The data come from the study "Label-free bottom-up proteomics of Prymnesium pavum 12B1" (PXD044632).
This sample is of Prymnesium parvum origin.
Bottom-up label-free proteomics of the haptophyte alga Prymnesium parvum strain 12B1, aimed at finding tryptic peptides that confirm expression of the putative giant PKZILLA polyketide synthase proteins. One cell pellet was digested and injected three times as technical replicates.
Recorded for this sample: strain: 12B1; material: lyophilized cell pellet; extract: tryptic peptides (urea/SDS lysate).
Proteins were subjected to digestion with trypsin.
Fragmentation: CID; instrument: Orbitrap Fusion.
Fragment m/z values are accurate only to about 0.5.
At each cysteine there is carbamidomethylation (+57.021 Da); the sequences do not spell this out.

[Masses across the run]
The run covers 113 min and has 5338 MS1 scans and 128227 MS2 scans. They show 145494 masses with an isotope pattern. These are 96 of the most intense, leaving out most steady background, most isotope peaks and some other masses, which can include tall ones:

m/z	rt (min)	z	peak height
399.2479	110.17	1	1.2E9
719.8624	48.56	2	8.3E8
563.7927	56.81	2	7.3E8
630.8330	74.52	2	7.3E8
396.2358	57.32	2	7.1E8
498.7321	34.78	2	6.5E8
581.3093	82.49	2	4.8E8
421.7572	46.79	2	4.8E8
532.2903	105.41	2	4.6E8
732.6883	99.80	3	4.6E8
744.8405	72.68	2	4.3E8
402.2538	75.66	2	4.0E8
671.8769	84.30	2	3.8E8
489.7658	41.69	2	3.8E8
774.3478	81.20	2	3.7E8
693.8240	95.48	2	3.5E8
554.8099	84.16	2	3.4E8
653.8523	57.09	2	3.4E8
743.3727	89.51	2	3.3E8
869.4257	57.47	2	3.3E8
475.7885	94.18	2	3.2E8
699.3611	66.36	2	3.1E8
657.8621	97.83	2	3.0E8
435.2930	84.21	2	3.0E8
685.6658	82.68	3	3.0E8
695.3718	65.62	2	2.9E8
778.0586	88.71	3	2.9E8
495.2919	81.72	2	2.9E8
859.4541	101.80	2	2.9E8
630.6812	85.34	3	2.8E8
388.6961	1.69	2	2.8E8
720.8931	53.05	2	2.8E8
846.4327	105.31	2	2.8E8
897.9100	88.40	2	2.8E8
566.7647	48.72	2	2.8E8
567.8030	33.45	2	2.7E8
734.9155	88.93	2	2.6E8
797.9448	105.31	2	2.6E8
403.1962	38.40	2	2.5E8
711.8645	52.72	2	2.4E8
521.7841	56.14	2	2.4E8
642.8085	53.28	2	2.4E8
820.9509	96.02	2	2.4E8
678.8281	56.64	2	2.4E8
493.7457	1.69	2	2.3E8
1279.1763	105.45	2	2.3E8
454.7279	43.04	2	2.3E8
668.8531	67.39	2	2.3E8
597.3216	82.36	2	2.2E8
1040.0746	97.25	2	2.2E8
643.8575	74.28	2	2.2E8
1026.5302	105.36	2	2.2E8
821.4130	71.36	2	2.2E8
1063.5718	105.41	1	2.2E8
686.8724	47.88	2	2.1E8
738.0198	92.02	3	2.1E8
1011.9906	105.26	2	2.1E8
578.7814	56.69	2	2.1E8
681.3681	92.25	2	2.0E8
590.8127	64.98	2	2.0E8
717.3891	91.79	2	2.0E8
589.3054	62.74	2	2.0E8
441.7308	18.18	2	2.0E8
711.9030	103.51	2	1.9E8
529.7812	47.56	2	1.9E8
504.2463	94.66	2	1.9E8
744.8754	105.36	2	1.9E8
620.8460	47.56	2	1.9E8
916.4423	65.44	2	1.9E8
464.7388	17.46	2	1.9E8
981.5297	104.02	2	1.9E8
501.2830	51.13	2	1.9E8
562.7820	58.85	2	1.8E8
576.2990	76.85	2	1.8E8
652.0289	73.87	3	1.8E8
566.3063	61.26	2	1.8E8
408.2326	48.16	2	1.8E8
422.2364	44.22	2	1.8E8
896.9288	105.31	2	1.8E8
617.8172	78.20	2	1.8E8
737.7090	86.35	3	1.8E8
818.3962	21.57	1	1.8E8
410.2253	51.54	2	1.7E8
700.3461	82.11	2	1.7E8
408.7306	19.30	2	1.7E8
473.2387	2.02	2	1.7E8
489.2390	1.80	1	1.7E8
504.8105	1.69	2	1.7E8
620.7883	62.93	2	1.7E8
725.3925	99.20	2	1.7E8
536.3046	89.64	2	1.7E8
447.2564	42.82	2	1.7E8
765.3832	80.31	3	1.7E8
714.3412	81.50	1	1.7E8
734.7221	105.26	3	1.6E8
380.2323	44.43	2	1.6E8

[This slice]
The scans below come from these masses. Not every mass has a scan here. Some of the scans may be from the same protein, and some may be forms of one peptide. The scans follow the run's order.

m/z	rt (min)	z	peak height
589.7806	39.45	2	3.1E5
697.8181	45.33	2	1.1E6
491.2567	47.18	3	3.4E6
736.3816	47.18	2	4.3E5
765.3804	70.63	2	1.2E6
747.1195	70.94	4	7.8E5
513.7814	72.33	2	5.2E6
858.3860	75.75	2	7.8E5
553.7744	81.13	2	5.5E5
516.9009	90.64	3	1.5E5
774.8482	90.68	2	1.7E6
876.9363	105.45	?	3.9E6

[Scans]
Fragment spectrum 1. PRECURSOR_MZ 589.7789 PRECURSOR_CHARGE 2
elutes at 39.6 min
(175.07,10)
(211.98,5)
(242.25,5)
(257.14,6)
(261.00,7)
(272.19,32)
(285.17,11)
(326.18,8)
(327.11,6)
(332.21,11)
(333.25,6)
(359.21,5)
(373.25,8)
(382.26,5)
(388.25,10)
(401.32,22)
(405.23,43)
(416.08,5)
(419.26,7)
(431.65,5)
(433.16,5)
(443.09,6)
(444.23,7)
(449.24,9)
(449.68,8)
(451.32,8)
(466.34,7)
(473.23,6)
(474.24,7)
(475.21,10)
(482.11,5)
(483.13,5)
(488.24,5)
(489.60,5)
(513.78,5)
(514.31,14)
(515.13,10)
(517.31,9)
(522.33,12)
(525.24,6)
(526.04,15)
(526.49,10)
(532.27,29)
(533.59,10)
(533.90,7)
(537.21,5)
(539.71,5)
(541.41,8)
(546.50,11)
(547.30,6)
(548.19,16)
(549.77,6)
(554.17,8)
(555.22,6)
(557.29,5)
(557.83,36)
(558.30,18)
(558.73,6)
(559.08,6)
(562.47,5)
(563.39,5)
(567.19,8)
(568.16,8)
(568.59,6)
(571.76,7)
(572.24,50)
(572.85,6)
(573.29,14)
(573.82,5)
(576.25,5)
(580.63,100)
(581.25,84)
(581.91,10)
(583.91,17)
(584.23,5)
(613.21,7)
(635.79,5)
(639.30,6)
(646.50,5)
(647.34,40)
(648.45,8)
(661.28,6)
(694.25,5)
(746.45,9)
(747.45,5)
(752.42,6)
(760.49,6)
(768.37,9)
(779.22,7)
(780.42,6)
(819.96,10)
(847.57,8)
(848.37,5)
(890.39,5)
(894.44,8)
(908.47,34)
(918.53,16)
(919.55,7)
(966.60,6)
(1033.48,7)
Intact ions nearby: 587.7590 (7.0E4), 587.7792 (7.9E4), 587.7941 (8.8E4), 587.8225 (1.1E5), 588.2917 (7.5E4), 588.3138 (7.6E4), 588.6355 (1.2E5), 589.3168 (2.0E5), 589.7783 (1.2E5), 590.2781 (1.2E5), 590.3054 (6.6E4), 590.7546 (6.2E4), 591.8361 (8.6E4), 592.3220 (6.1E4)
Assigned peaks: 580.63 is p-H2O++ | 405.23 is a4 | 647.34 is y5 | 532.27 is b5 | 401.32 is y3 | 918.53 is y8 | 548.19 is y4 | 514.31 is b5-H2O | 332.21 is b3 | 175.07 is y1 | 746.45 is y6 | 648.45 is y5 13C | 919.55 is y8 13C | 261.00 is b2 | 433.16 is b4 | 747.45 is y6 13C
Best candidate: MEATVVM[+15.9949]PER
Posterior probability: 85%
Runners-up: anything else (prob. 15%)

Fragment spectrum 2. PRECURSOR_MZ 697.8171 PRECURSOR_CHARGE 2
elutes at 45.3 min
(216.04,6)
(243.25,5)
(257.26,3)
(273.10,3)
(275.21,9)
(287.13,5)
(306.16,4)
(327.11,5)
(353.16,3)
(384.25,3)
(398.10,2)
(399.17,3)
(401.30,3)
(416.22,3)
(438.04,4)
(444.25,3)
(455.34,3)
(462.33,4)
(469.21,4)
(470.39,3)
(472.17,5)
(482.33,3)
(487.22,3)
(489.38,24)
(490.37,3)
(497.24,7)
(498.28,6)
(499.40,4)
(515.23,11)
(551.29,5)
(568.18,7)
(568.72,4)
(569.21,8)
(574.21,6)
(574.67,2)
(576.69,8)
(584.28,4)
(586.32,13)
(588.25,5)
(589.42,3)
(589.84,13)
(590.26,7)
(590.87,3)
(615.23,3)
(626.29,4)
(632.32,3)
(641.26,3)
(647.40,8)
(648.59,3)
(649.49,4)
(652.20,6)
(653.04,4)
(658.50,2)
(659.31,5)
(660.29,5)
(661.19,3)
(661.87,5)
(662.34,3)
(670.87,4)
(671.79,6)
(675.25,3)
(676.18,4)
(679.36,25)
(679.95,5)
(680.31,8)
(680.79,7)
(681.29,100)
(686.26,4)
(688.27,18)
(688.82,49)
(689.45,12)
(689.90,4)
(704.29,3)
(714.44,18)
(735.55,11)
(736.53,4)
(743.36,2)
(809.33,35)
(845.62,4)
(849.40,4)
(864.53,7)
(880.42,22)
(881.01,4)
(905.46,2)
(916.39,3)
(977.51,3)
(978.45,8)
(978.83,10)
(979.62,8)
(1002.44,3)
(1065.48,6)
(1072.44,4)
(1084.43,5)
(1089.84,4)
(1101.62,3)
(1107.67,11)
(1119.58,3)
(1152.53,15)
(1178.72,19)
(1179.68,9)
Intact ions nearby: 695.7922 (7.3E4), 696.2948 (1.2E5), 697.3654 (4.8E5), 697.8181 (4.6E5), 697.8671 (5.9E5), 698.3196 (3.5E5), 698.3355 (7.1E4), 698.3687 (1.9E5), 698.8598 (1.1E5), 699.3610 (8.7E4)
Assigned peaks: 681.29 is y5 | 688.82 is p-H2O++ | 809.33 is y6 | 880.42 is y7 | 714.44 is b7 | 1152.53 is y10 | 586.32 is b6 | 515.23 is b5 | 569.21 is b6-NH3 | 576.69 is y10++ | 497.24 is b5-H2O | 1065.48 is y9 | 243.25 is b2 | 1072.44 is b10-NH3 | 469.21 is y3 | 584.28 is y4 | 306.16 is y2 | 444.25 is b4 | 416.22 is a4 | 487.22 is a5
Best candidate: LESNAAQPDYMR
Posterior probability: 99%
Runners-up: none found

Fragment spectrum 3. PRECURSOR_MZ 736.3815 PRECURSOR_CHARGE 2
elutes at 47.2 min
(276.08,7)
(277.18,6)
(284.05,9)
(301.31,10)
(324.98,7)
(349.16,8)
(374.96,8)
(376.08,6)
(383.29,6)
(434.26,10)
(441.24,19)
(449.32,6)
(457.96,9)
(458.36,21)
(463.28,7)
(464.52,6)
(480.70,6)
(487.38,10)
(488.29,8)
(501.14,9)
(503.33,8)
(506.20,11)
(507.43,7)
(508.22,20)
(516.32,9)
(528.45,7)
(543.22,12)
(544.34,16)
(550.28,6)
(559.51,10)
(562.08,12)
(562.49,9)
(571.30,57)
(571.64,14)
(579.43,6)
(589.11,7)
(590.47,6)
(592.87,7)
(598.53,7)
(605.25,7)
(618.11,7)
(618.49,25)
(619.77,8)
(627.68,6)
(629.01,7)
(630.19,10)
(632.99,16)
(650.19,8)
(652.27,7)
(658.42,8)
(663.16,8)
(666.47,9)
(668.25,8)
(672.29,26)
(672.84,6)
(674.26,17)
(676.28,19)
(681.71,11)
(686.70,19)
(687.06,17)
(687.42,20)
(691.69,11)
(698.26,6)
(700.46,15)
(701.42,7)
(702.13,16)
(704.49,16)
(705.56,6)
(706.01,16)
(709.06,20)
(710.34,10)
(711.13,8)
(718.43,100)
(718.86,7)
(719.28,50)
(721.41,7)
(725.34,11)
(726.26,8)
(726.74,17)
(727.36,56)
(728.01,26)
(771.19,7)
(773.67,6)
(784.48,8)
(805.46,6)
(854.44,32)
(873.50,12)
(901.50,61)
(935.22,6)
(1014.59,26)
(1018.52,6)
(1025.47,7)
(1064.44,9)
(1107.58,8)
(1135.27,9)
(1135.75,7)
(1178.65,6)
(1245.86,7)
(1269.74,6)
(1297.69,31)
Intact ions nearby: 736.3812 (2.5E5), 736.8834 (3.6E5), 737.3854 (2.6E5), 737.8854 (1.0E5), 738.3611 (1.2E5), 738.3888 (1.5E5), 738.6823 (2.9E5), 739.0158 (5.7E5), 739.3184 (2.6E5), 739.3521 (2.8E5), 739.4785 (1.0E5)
Assigned peaks: 901.50 is b9 | 571.30 is y5 | 727.36 is p-H2O++ | 854.44 is y8 | 1297.69 is b13 | 1014.59 is b10 | 618.49 is b6 | 458.36 is y4 | 687.42 is a7 | 441.24 is y4-NH3 | 700.46 is y6 | 873.50 is a9 | 434.26 is a5 | 1107.58 is y11-NH3 | 598.53 is y12++ | 701.42 is y6 13C | 1178.65 is y12-NH3 | 590.47 is a6 | 1269.74 is a13 | 277.18 is b2
Best candidate: YLAGGRPGELPGER
Posterior probability: 99%
Runners-up: none found

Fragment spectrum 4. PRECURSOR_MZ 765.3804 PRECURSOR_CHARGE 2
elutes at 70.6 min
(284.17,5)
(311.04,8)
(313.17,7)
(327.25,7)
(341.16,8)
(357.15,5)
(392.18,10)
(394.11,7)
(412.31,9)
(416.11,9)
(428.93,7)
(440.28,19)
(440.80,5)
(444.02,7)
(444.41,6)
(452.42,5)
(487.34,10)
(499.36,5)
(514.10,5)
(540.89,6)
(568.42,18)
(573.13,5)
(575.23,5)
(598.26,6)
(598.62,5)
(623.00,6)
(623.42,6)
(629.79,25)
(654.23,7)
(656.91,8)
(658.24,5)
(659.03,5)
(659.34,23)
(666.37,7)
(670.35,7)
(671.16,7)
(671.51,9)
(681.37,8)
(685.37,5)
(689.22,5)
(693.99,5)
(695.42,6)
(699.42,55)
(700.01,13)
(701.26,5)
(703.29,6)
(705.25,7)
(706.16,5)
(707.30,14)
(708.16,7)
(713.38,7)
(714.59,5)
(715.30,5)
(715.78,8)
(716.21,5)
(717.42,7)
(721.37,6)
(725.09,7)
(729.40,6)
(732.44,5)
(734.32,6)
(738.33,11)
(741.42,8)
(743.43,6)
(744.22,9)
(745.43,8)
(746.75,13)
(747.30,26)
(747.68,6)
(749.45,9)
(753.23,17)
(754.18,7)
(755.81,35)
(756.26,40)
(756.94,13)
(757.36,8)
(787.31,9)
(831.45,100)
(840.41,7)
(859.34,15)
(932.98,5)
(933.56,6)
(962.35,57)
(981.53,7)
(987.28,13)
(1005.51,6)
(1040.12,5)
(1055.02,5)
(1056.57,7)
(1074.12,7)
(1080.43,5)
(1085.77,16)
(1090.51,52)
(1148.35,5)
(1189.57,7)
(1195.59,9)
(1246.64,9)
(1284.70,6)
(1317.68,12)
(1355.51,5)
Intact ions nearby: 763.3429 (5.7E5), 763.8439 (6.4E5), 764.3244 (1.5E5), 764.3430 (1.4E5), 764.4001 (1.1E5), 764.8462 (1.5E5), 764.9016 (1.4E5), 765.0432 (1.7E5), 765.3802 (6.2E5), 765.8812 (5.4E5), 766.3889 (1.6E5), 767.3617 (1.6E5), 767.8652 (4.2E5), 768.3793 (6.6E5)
Assigned peaks: 831.45 is y7 | 962.35 is y8 | 699.42 is b7 | 1090.51 is y9 | 756.26 is p-H2O++ | 659.34 is y12++ | 440.28 is b5 | 568.42 is b6 | 1317.68 is y12 | 412.31 is a5 | 1246.64 is y11 | 681.37 is b7-H2O | 341.16 is b4 | 1189.57 is y10 | 313.17 is a4 | 717.42 is y6-NH3 | 734.32 is y6 | 284.17 is b3
Best candidate: VLAGVQMPESEVDR
Posterior probability: 99%
Runners-up: none found

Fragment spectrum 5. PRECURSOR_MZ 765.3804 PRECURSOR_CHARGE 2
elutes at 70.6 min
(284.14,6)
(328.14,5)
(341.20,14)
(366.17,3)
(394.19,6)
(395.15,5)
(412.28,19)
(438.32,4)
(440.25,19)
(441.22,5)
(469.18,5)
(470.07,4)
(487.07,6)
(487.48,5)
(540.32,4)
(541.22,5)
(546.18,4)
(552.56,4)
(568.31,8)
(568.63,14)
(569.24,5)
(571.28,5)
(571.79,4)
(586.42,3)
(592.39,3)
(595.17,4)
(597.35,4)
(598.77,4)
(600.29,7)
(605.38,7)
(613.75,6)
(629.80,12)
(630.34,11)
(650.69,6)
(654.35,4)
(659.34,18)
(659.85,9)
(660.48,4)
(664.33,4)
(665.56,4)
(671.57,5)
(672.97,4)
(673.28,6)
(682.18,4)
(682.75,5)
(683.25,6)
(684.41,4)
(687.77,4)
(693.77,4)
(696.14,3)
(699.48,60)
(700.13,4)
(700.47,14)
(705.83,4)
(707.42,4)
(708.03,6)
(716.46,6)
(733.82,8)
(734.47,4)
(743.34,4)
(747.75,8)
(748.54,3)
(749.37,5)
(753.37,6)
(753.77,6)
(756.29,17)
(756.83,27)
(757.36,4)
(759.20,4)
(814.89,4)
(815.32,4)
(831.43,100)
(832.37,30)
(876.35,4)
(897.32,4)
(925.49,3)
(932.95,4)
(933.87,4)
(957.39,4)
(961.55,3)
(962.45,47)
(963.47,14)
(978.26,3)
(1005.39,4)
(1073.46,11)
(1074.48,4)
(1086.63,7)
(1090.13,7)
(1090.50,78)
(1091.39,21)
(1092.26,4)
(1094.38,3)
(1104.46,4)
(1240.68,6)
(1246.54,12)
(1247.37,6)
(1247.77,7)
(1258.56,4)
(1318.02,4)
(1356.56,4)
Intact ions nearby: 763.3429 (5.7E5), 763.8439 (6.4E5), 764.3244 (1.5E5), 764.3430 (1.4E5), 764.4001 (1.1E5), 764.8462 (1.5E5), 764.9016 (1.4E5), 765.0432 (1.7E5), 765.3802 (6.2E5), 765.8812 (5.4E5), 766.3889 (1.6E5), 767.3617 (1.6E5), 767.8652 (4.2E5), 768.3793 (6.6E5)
Same precursor as scan 4 and at about the same time. Recurring here: scan 4's b6, b7, y6, y7, y8, y9, y11 and y12++.
Assigned peaks: 831.43 is y7 | 1090.50 is y9 | 699.48 is b7 | 962.45 is y8 | 832.37 is y7 13C | 1091.39 is y9 13C | 412.28 is a5 | 440.25 is b5 | 659.34 is y12++ | 756.29 is p-H2O++ | 341.20 is b4 | 963.47 is y8 13C | 1246.54 is y11 | 1073.46 is y9-NH3 | 568.31 is b6 | 605.38 is y5 | 1247.37 is y11 13C | 1240.68 is b12 | 284.14 is b3 | 441.22 is b5 13C | 1074.48 is y9-NH3 13C | 540.32 is a6 | 734.47 is y6 | 925.49 is b9
Best candidate: VLAGVQMPESEVDR
Posterior probability: 99%
Runners-up: none found

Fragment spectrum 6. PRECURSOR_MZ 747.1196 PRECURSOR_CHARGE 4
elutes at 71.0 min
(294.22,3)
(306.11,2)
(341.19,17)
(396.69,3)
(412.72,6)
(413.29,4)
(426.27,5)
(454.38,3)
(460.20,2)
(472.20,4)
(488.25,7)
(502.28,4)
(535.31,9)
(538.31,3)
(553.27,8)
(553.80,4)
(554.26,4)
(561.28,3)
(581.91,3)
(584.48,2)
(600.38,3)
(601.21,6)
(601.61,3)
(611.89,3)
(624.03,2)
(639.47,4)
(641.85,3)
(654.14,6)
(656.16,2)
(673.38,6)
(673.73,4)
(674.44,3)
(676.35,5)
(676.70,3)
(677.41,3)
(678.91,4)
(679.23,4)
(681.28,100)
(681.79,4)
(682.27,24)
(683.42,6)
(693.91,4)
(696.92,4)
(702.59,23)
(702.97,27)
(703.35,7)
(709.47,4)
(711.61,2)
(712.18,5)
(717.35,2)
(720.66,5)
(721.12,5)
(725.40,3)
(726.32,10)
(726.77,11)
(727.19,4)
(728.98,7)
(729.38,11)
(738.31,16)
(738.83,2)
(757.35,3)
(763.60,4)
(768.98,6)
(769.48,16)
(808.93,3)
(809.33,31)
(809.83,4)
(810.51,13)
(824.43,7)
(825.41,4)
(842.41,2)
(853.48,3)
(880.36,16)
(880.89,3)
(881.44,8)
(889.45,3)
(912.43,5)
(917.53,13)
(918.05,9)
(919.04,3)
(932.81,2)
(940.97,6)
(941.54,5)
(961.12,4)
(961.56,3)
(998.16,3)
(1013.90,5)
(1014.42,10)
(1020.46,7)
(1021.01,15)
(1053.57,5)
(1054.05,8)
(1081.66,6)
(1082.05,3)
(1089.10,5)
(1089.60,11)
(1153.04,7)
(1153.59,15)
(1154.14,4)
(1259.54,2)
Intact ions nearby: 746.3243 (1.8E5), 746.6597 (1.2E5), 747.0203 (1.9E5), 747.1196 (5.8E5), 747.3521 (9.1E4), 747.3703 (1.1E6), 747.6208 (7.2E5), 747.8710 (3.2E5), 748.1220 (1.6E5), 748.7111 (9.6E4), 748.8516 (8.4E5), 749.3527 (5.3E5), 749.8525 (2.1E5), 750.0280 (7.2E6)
Compared with scan 2, the neutral mass is about 1590.83 Da heavier. The peaks in common include that scan's y2, y5, y6 and y7.
Assigned peaks: 681.28 is y5 | 809.33 is y6 | 702.97 is b22+++ | 341.19 is y5++ | 769.48 is b24+++ | 880.36 is y7 | 1153.59 is b24++ | 917.53 is b19++ | 726.77 is b23+++ | 824.43 is b9 | 825.41 is b9 13C | 538.31 is b6 | 306.11 is y2
Best candidate: KAPAVASQAPALGDGEKLESNAAQPDYMR
Posterior probability: 99%
Runners-up: none found

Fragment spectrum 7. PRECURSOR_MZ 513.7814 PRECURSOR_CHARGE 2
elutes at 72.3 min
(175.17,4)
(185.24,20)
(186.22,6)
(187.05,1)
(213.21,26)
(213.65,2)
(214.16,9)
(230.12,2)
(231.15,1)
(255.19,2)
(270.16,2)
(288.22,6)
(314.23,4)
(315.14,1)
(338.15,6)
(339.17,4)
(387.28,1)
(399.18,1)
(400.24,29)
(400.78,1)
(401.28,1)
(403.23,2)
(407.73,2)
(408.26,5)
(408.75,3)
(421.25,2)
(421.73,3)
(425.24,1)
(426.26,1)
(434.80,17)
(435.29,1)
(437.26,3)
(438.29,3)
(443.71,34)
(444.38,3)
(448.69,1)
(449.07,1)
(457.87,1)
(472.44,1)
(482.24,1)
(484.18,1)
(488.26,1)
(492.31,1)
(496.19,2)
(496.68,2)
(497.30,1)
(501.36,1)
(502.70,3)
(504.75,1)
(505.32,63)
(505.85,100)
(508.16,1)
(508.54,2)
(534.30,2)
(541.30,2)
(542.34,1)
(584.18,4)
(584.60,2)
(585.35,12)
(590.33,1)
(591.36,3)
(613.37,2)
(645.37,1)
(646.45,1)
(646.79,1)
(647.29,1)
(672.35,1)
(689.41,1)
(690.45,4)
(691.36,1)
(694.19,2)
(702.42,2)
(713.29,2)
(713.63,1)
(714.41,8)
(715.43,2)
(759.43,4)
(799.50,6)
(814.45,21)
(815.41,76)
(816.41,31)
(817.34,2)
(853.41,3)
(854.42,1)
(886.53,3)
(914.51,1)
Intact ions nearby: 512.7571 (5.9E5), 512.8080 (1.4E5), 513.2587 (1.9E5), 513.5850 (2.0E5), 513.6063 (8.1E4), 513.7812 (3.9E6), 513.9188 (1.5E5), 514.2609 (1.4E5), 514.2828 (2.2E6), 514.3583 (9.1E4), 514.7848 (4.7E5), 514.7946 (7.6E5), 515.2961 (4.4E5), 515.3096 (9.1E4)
Assigned peaks: 213.21 is b2 | 814.45 is y6 | 185.24 is a2 | 338.15 is y2 | 314.23 is b3 | 175.17 is y1 | 437.26 is y3 | 407.73 is y6++
Best candidate: LVTEFVYR
Posterior probability: 99%
Runners-up: none found

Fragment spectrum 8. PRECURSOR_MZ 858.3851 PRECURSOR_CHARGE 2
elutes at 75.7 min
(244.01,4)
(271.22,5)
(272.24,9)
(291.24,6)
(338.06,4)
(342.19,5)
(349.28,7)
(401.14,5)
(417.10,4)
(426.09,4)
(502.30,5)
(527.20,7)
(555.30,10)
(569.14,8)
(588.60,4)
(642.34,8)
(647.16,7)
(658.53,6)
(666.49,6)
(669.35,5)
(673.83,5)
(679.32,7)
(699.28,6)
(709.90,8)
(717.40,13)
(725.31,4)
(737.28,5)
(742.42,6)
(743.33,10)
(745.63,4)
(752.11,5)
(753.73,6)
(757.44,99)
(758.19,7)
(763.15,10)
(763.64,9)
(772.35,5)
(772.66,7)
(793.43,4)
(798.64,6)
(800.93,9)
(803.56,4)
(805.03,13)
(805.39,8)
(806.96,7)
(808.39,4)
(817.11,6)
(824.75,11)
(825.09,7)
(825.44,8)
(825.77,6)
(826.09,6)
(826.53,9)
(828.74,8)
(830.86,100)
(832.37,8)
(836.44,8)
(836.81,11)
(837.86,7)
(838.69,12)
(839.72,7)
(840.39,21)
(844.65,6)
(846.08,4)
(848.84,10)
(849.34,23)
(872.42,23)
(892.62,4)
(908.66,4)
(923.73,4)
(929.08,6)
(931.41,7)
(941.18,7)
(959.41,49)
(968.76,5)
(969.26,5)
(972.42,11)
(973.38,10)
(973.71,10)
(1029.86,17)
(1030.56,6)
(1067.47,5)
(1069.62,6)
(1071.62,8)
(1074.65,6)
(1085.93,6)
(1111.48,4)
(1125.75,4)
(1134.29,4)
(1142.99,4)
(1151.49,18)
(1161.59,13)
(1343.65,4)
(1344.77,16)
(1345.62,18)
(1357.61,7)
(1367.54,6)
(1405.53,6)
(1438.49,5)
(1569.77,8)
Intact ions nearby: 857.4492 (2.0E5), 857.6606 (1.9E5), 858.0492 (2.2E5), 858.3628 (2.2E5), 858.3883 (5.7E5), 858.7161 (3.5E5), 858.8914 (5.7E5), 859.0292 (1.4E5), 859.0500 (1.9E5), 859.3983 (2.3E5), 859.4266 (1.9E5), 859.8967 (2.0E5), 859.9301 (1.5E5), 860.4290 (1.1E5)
Assigned peaks: 757.44 is y7 | 959.41 is b8 | 849.34 is p-H2O++ | 872.42 is y8 | 1161.59 is y11 | 555.30 is b4 | 743.33 is b6 | 973.71 is y9 | 1569.77 is b14 | 931.41 is a8 | 349.28 is y3 | 527.20 is a4 | 1074.65 is y10 | 1367.54 is b12 | 725.31 is b6-H2O | 426.09 is b3
Best candidate: FYDESTTDPPTIAMK
Posterior probability: 90%
Runners-up: none found

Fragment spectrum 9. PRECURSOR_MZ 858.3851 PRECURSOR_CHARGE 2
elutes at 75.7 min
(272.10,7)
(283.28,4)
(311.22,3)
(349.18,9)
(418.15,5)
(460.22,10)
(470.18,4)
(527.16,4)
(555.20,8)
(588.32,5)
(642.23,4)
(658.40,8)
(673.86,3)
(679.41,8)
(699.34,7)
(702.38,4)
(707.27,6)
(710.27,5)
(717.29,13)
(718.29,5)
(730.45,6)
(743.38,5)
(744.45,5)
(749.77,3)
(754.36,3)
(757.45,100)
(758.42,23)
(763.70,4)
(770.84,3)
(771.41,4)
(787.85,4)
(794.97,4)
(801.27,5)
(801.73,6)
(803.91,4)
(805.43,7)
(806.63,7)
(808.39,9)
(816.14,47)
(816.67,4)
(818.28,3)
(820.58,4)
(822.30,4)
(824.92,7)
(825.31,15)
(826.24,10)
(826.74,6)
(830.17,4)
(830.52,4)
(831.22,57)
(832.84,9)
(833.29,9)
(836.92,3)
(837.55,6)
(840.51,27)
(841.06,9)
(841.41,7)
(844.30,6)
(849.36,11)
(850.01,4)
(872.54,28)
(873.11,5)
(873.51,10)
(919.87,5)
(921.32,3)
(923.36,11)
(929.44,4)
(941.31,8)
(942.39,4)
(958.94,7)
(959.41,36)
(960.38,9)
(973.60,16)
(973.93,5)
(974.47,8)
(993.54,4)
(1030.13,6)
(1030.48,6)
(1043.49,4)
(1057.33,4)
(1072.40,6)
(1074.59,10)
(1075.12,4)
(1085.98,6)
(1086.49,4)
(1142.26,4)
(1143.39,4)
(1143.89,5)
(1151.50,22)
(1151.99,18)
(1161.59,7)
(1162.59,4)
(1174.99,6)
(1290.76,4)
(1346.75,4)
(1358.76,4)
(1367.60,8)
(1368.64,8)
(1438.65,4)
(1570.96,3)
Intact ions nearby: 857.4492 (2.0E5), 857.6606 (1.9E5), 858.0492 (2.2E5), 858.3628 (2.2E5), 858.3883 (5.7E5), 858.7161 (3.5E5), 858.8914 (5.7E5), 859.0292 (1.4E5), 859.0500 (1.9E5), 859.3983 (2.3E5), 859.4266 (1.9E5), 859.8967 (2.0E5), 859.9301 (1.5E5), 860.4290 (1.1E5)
The same precursor as scan 8 and at about the same time. Recurring here: scan 8's b8, b12, y3, y7, y8, y9, y10 and y11.
Assigned peaks: 757.45 is y7 | 959.41 is b8 | 872.54 is y8 | 758.42 is y7 13C | 973.60 is y9 | 849.36 is p-H2O++ | 1074.59 is y10 | 349.18 is y3 | 960.38 is b8 13C | 1367.60 is b12 | 941.31 is b8-H2O | 1368.64 is b12 13C | 555.20 is b4 | 1161.59 is y11 | 844.30 is b7 | 743.38 is b6 | 527.16 is a4 | 642.23 is b5 | 1162.59 is y11 13C | 1290.76 is y12 | 1438.65 is b13 | 942.39 is b8-H2O 13C | 283.28 is a2 | 311.22 is b2
Best candidate: FYDESTTDPPTIAMK
Posterior probability: 90%
Runners-up: none found

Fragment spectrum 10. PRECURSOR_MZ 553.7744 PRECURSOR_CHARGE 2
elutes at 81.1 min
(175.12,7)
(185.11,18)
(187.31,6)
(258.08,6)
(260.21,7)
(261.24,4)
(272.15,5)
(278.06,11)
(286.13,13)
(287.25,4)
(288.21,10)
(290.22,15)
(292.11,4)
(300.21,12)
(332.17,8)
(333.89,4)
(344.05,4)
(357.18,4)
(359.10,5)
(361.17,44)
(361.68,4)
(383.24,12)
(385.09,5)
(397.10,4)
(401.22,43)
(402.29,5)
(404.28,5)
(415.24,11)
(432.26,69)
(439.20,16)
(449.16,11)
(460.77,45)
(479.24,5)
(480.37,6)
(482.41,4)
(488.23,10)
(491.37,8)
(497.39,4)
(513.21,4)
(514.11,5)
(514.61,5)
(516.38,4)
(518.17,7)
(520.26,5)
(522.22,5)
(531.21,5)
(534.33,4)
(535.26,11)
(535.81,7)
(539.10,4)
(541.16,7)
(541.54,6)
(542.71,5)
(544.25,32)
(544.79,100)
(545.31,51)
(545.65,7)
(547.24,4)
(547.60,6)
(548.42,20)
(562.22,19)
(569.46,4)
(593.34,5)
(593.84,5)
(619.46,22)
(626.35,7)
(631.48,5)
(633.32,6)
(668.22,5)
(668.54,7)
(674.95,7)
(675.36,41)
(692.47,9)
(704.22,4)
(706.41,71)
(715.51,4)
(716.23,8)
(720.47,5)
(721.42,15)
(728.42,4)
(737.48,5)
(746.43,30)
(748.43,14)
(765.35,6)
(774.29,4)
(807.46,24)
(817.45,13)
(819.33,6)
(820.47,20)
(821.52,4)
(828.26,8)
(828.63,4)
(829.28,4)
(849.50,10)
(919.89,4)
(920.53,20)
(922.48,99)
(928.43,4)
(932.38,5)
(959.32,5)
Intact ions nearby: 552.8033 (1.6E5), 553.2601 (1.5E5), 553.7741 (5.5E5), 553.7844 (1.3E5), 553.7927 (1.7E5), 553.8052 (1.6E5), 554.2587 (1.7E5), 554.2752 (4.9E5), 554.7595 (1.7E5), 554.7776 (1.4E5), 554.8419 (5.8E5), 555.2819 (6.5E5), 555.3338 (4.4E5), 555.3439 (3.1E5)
Assigned peaks: 544.79 is p-H2O++ | 922.48 is y8 | 432.26 is y4 | 545.31 is y5 | 361.17 is y3 | 675.36 is b6 | 746.43 is b7 | 807.46 is y7 | 562.22 is b5 | 185.11 is b2 | 290.22 is y2 | 817.45 is b8 | 300.21 is b3 | 415.24 is b4 | 692.47 is y6 | 175.12 is y1 | 932.38 is b9 | 728.42 is b7-H2O
Best candidate: AIDDFLAADR
Posterior probability: 99%
Runners-up: none found

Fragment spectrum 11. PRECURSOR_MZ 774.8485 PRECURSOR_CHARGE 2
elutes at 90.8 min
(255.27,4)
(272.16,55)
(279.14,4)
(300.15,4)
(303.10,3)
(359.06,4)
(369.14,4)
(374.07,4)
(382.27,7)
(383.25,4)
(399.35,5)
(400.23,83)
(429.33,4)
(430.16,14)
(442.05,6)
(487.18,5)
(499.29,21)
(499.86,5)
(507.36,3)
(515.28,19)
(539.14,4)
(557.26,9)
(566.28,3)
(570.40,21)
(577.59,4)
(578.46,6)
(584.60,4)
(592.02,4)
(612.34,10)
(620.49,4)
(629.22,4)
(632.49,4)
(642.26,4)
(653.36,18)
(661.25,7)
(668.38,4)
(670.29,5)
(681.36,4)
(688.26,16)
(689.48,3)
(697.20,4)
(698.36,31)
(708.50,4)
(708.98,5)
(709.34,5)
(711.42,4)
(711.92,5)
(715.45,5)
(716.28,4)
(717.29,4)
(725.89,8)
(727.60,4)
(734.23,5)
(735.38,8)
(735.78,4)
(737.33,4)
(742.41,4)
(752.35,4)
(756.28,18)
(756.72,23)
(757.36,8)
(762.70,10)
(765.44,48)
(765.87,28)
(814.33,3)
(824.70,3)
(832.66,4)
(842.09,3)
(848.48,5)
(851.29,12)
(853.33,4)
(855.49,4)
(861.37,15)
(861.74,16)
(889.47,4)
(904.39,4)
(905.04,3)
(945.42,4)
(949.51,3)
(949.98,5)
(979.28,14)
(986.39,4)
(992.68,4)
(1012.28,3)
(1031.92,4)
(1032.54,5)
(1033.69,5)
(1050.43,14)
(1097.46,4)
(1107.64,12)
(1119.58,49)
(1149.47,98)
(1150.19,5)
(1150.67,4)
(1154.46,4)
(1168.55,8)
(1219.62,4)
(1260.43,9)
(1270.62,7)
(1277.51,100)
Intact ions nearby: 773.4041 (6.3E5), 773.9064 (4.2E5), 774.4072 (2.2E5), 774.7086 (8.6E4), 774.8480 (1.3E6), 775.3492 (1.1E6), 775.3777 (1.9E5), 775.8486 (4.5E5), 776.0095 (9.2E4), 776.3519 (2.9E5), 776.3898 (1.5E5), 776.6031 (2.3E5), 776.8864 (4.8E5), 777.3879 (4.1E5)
Assigned peaks: 1277.51 is b10 | 1149.47 is b9 | 400.23 is y3 | 272.16 is y2 | 765.44 is p-H2O++ | 698.36 is y6 | 499.29 is y4 | 570.40 is y5 | 688.26 is b5 | 861.37 is y7 | 979.28 is b7 | 1050.43 is b8 | 1107.64 is y9 | 851.29 is b6 | 557.26 is b4 | 1260.43 is b10-NH3 | 1270.62 is y10 | 382.27 is y3-H2O | 670.29 is b5-H2O | 279.14 is b2 | 539.14 is b4-H2O | 681.36 is y6-NH3
Best candidate: MFYDMYQAVQPR
Posterior probability: 99%
Runners-up: none found

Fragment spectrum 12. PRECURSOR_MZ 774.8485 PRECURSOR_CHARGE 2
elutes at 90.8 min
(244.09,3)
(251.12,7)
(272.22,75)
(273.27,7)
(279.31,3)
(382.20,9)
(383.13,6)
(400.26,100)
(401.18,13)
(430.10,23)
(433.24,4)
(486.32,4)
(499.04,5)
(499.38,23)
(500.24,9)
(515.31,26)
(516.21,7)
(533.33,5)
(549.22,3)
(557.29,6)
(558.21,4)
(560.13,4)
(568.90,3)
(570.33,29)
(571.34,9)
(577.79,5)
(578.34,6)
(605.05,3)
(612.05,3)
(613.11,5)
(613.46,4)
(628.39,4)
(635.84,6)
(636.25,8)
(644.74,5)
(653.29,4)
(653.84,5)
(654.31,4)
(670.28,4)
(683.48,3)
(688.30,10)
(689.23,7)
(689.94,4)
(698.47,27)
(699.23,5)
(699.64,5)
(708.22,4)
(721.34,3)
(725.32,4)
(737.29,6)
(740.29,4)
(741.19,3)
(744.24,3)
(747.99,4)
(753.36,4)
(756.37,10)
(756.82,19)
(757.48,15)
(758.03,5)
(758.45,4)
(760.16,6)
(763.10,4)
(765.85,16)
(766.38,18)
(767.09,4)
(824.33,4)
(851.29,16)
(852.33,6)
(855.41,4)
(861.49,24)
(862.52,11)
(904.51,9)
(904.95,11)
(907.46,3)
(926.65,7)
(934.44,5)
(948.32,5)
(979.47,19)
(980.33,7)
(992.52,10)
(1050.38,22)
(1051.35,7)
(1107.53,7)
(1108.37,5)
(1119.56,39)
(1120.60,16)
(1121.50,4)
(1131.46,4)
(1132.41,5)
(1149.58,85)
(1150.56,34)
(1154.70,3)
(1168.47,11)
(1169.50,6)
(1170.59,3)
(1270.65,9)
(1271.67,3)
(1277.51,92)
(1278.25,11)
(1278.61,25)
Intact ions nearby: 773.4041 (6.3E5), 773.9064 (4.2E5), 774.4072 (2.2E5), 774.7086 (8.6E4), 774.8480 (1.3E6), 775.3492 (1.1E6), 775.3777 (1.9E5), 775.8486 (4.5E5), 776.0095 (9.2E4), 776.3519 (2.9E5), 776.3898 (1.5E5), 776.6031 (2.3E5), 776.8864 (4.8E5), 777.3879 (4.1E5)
Same precursor as scan 11 and at about the same time. The peaks in common include scan 11's y2, y3, y4, y5, y6, y7, y9 and y10.
Assigned peaks: 400.26 is y3 | 1277.51 is b10 | 1149.58 is b9 | 272.22 is y2 | 1150.56 is b9 13C | 570.33 is y5 | 698.47 is y6 | 861.49 is y7 | 499.38 is y4 | 1050.38 is b8 | 979.47 is b7 | 765.85 is p-H2O++ | 851.29 is b6 | 401.18 is y3 13C | 862.52 is y7 13C | 992.52 is y8 | 688.30 is b5 | 571.34 is y5 13C | 1270.65 is y10 | 500.24 is y4 13C | 382.20 is y3-H2O | 980.33 is b7 13C | 251.12 is a2 | 1107.53 is y9 | 1051.35 is b8 13C | 557.29 is b4 | 635.84 is y10++ | 852.33 is b6 13C | 1132.41 is b9-NH3 | 1108.37 is y9 13C | 1131.46 is b9-H2O | 670.28 is b5-H2O | 1271.67 is y10 13C
Best candidate: MFYDMYQAVQPR
Posterior probability: 99%
Runners-up: none found

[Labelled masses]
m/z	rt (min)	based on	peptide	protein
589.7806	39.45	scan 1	MEATVVM[+15.9949]PER	Threonine dehydratase (A0AB34IQD1)
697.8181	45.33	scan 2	LESNAAQPDYMR	Threonine dehydratase (A0AB34IQD1)
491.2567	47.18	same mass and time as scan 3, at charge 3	YLAGGRPGELPGER	Threonine dehydratase (A0AB34IQD1)
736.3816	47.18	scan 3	YLAGGRPGELPGER	Threonine dehydratase (A0AB34IQD1)
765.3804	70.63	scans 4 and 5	VLAGVQMPESEVDR	Threonine dehydratase (A0AB34IQD1)
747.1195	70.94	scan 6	KAPAVASQAPALGDGEKLESNAAQPDYMR	Threonine dehydratase (A0AB34IQD1)
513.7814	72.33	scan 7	LVTEFVYR	Threonine dehydratase (A0AB34IQD1)
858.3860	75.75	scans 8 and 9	FYDESTTDPPTIAMK	Protein ENHANCED DISEASE RESISTANCE 2 C-terminal domain-containing protein (A0AB34JD44)
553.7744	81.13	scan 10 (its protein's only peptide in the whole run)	AIDDFLAADR	Nucleolar complex protein 2 homolog (A0AB34K2U2) (rests on one peptide)
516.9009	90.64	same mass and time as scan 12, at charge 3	MFYDMYQAVQPR	Threonine dehydratase (A0AB34IQD1)
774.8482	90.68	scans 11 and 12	MFYDMYQAVQPR	Threonine dehydratase (A0AB34IQD1)
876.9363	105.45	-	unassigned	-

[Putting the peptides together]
- Scans 1, 2, 3, 4, 5, 6, 7, 11 and 12: 7 peptides of Threonine dehydratase (AB1Y20_008456, A0AB34IQD1). These scans cover residues 48-76, 158-167, 422-441, 496-509 and 550-563 of its 589 residues.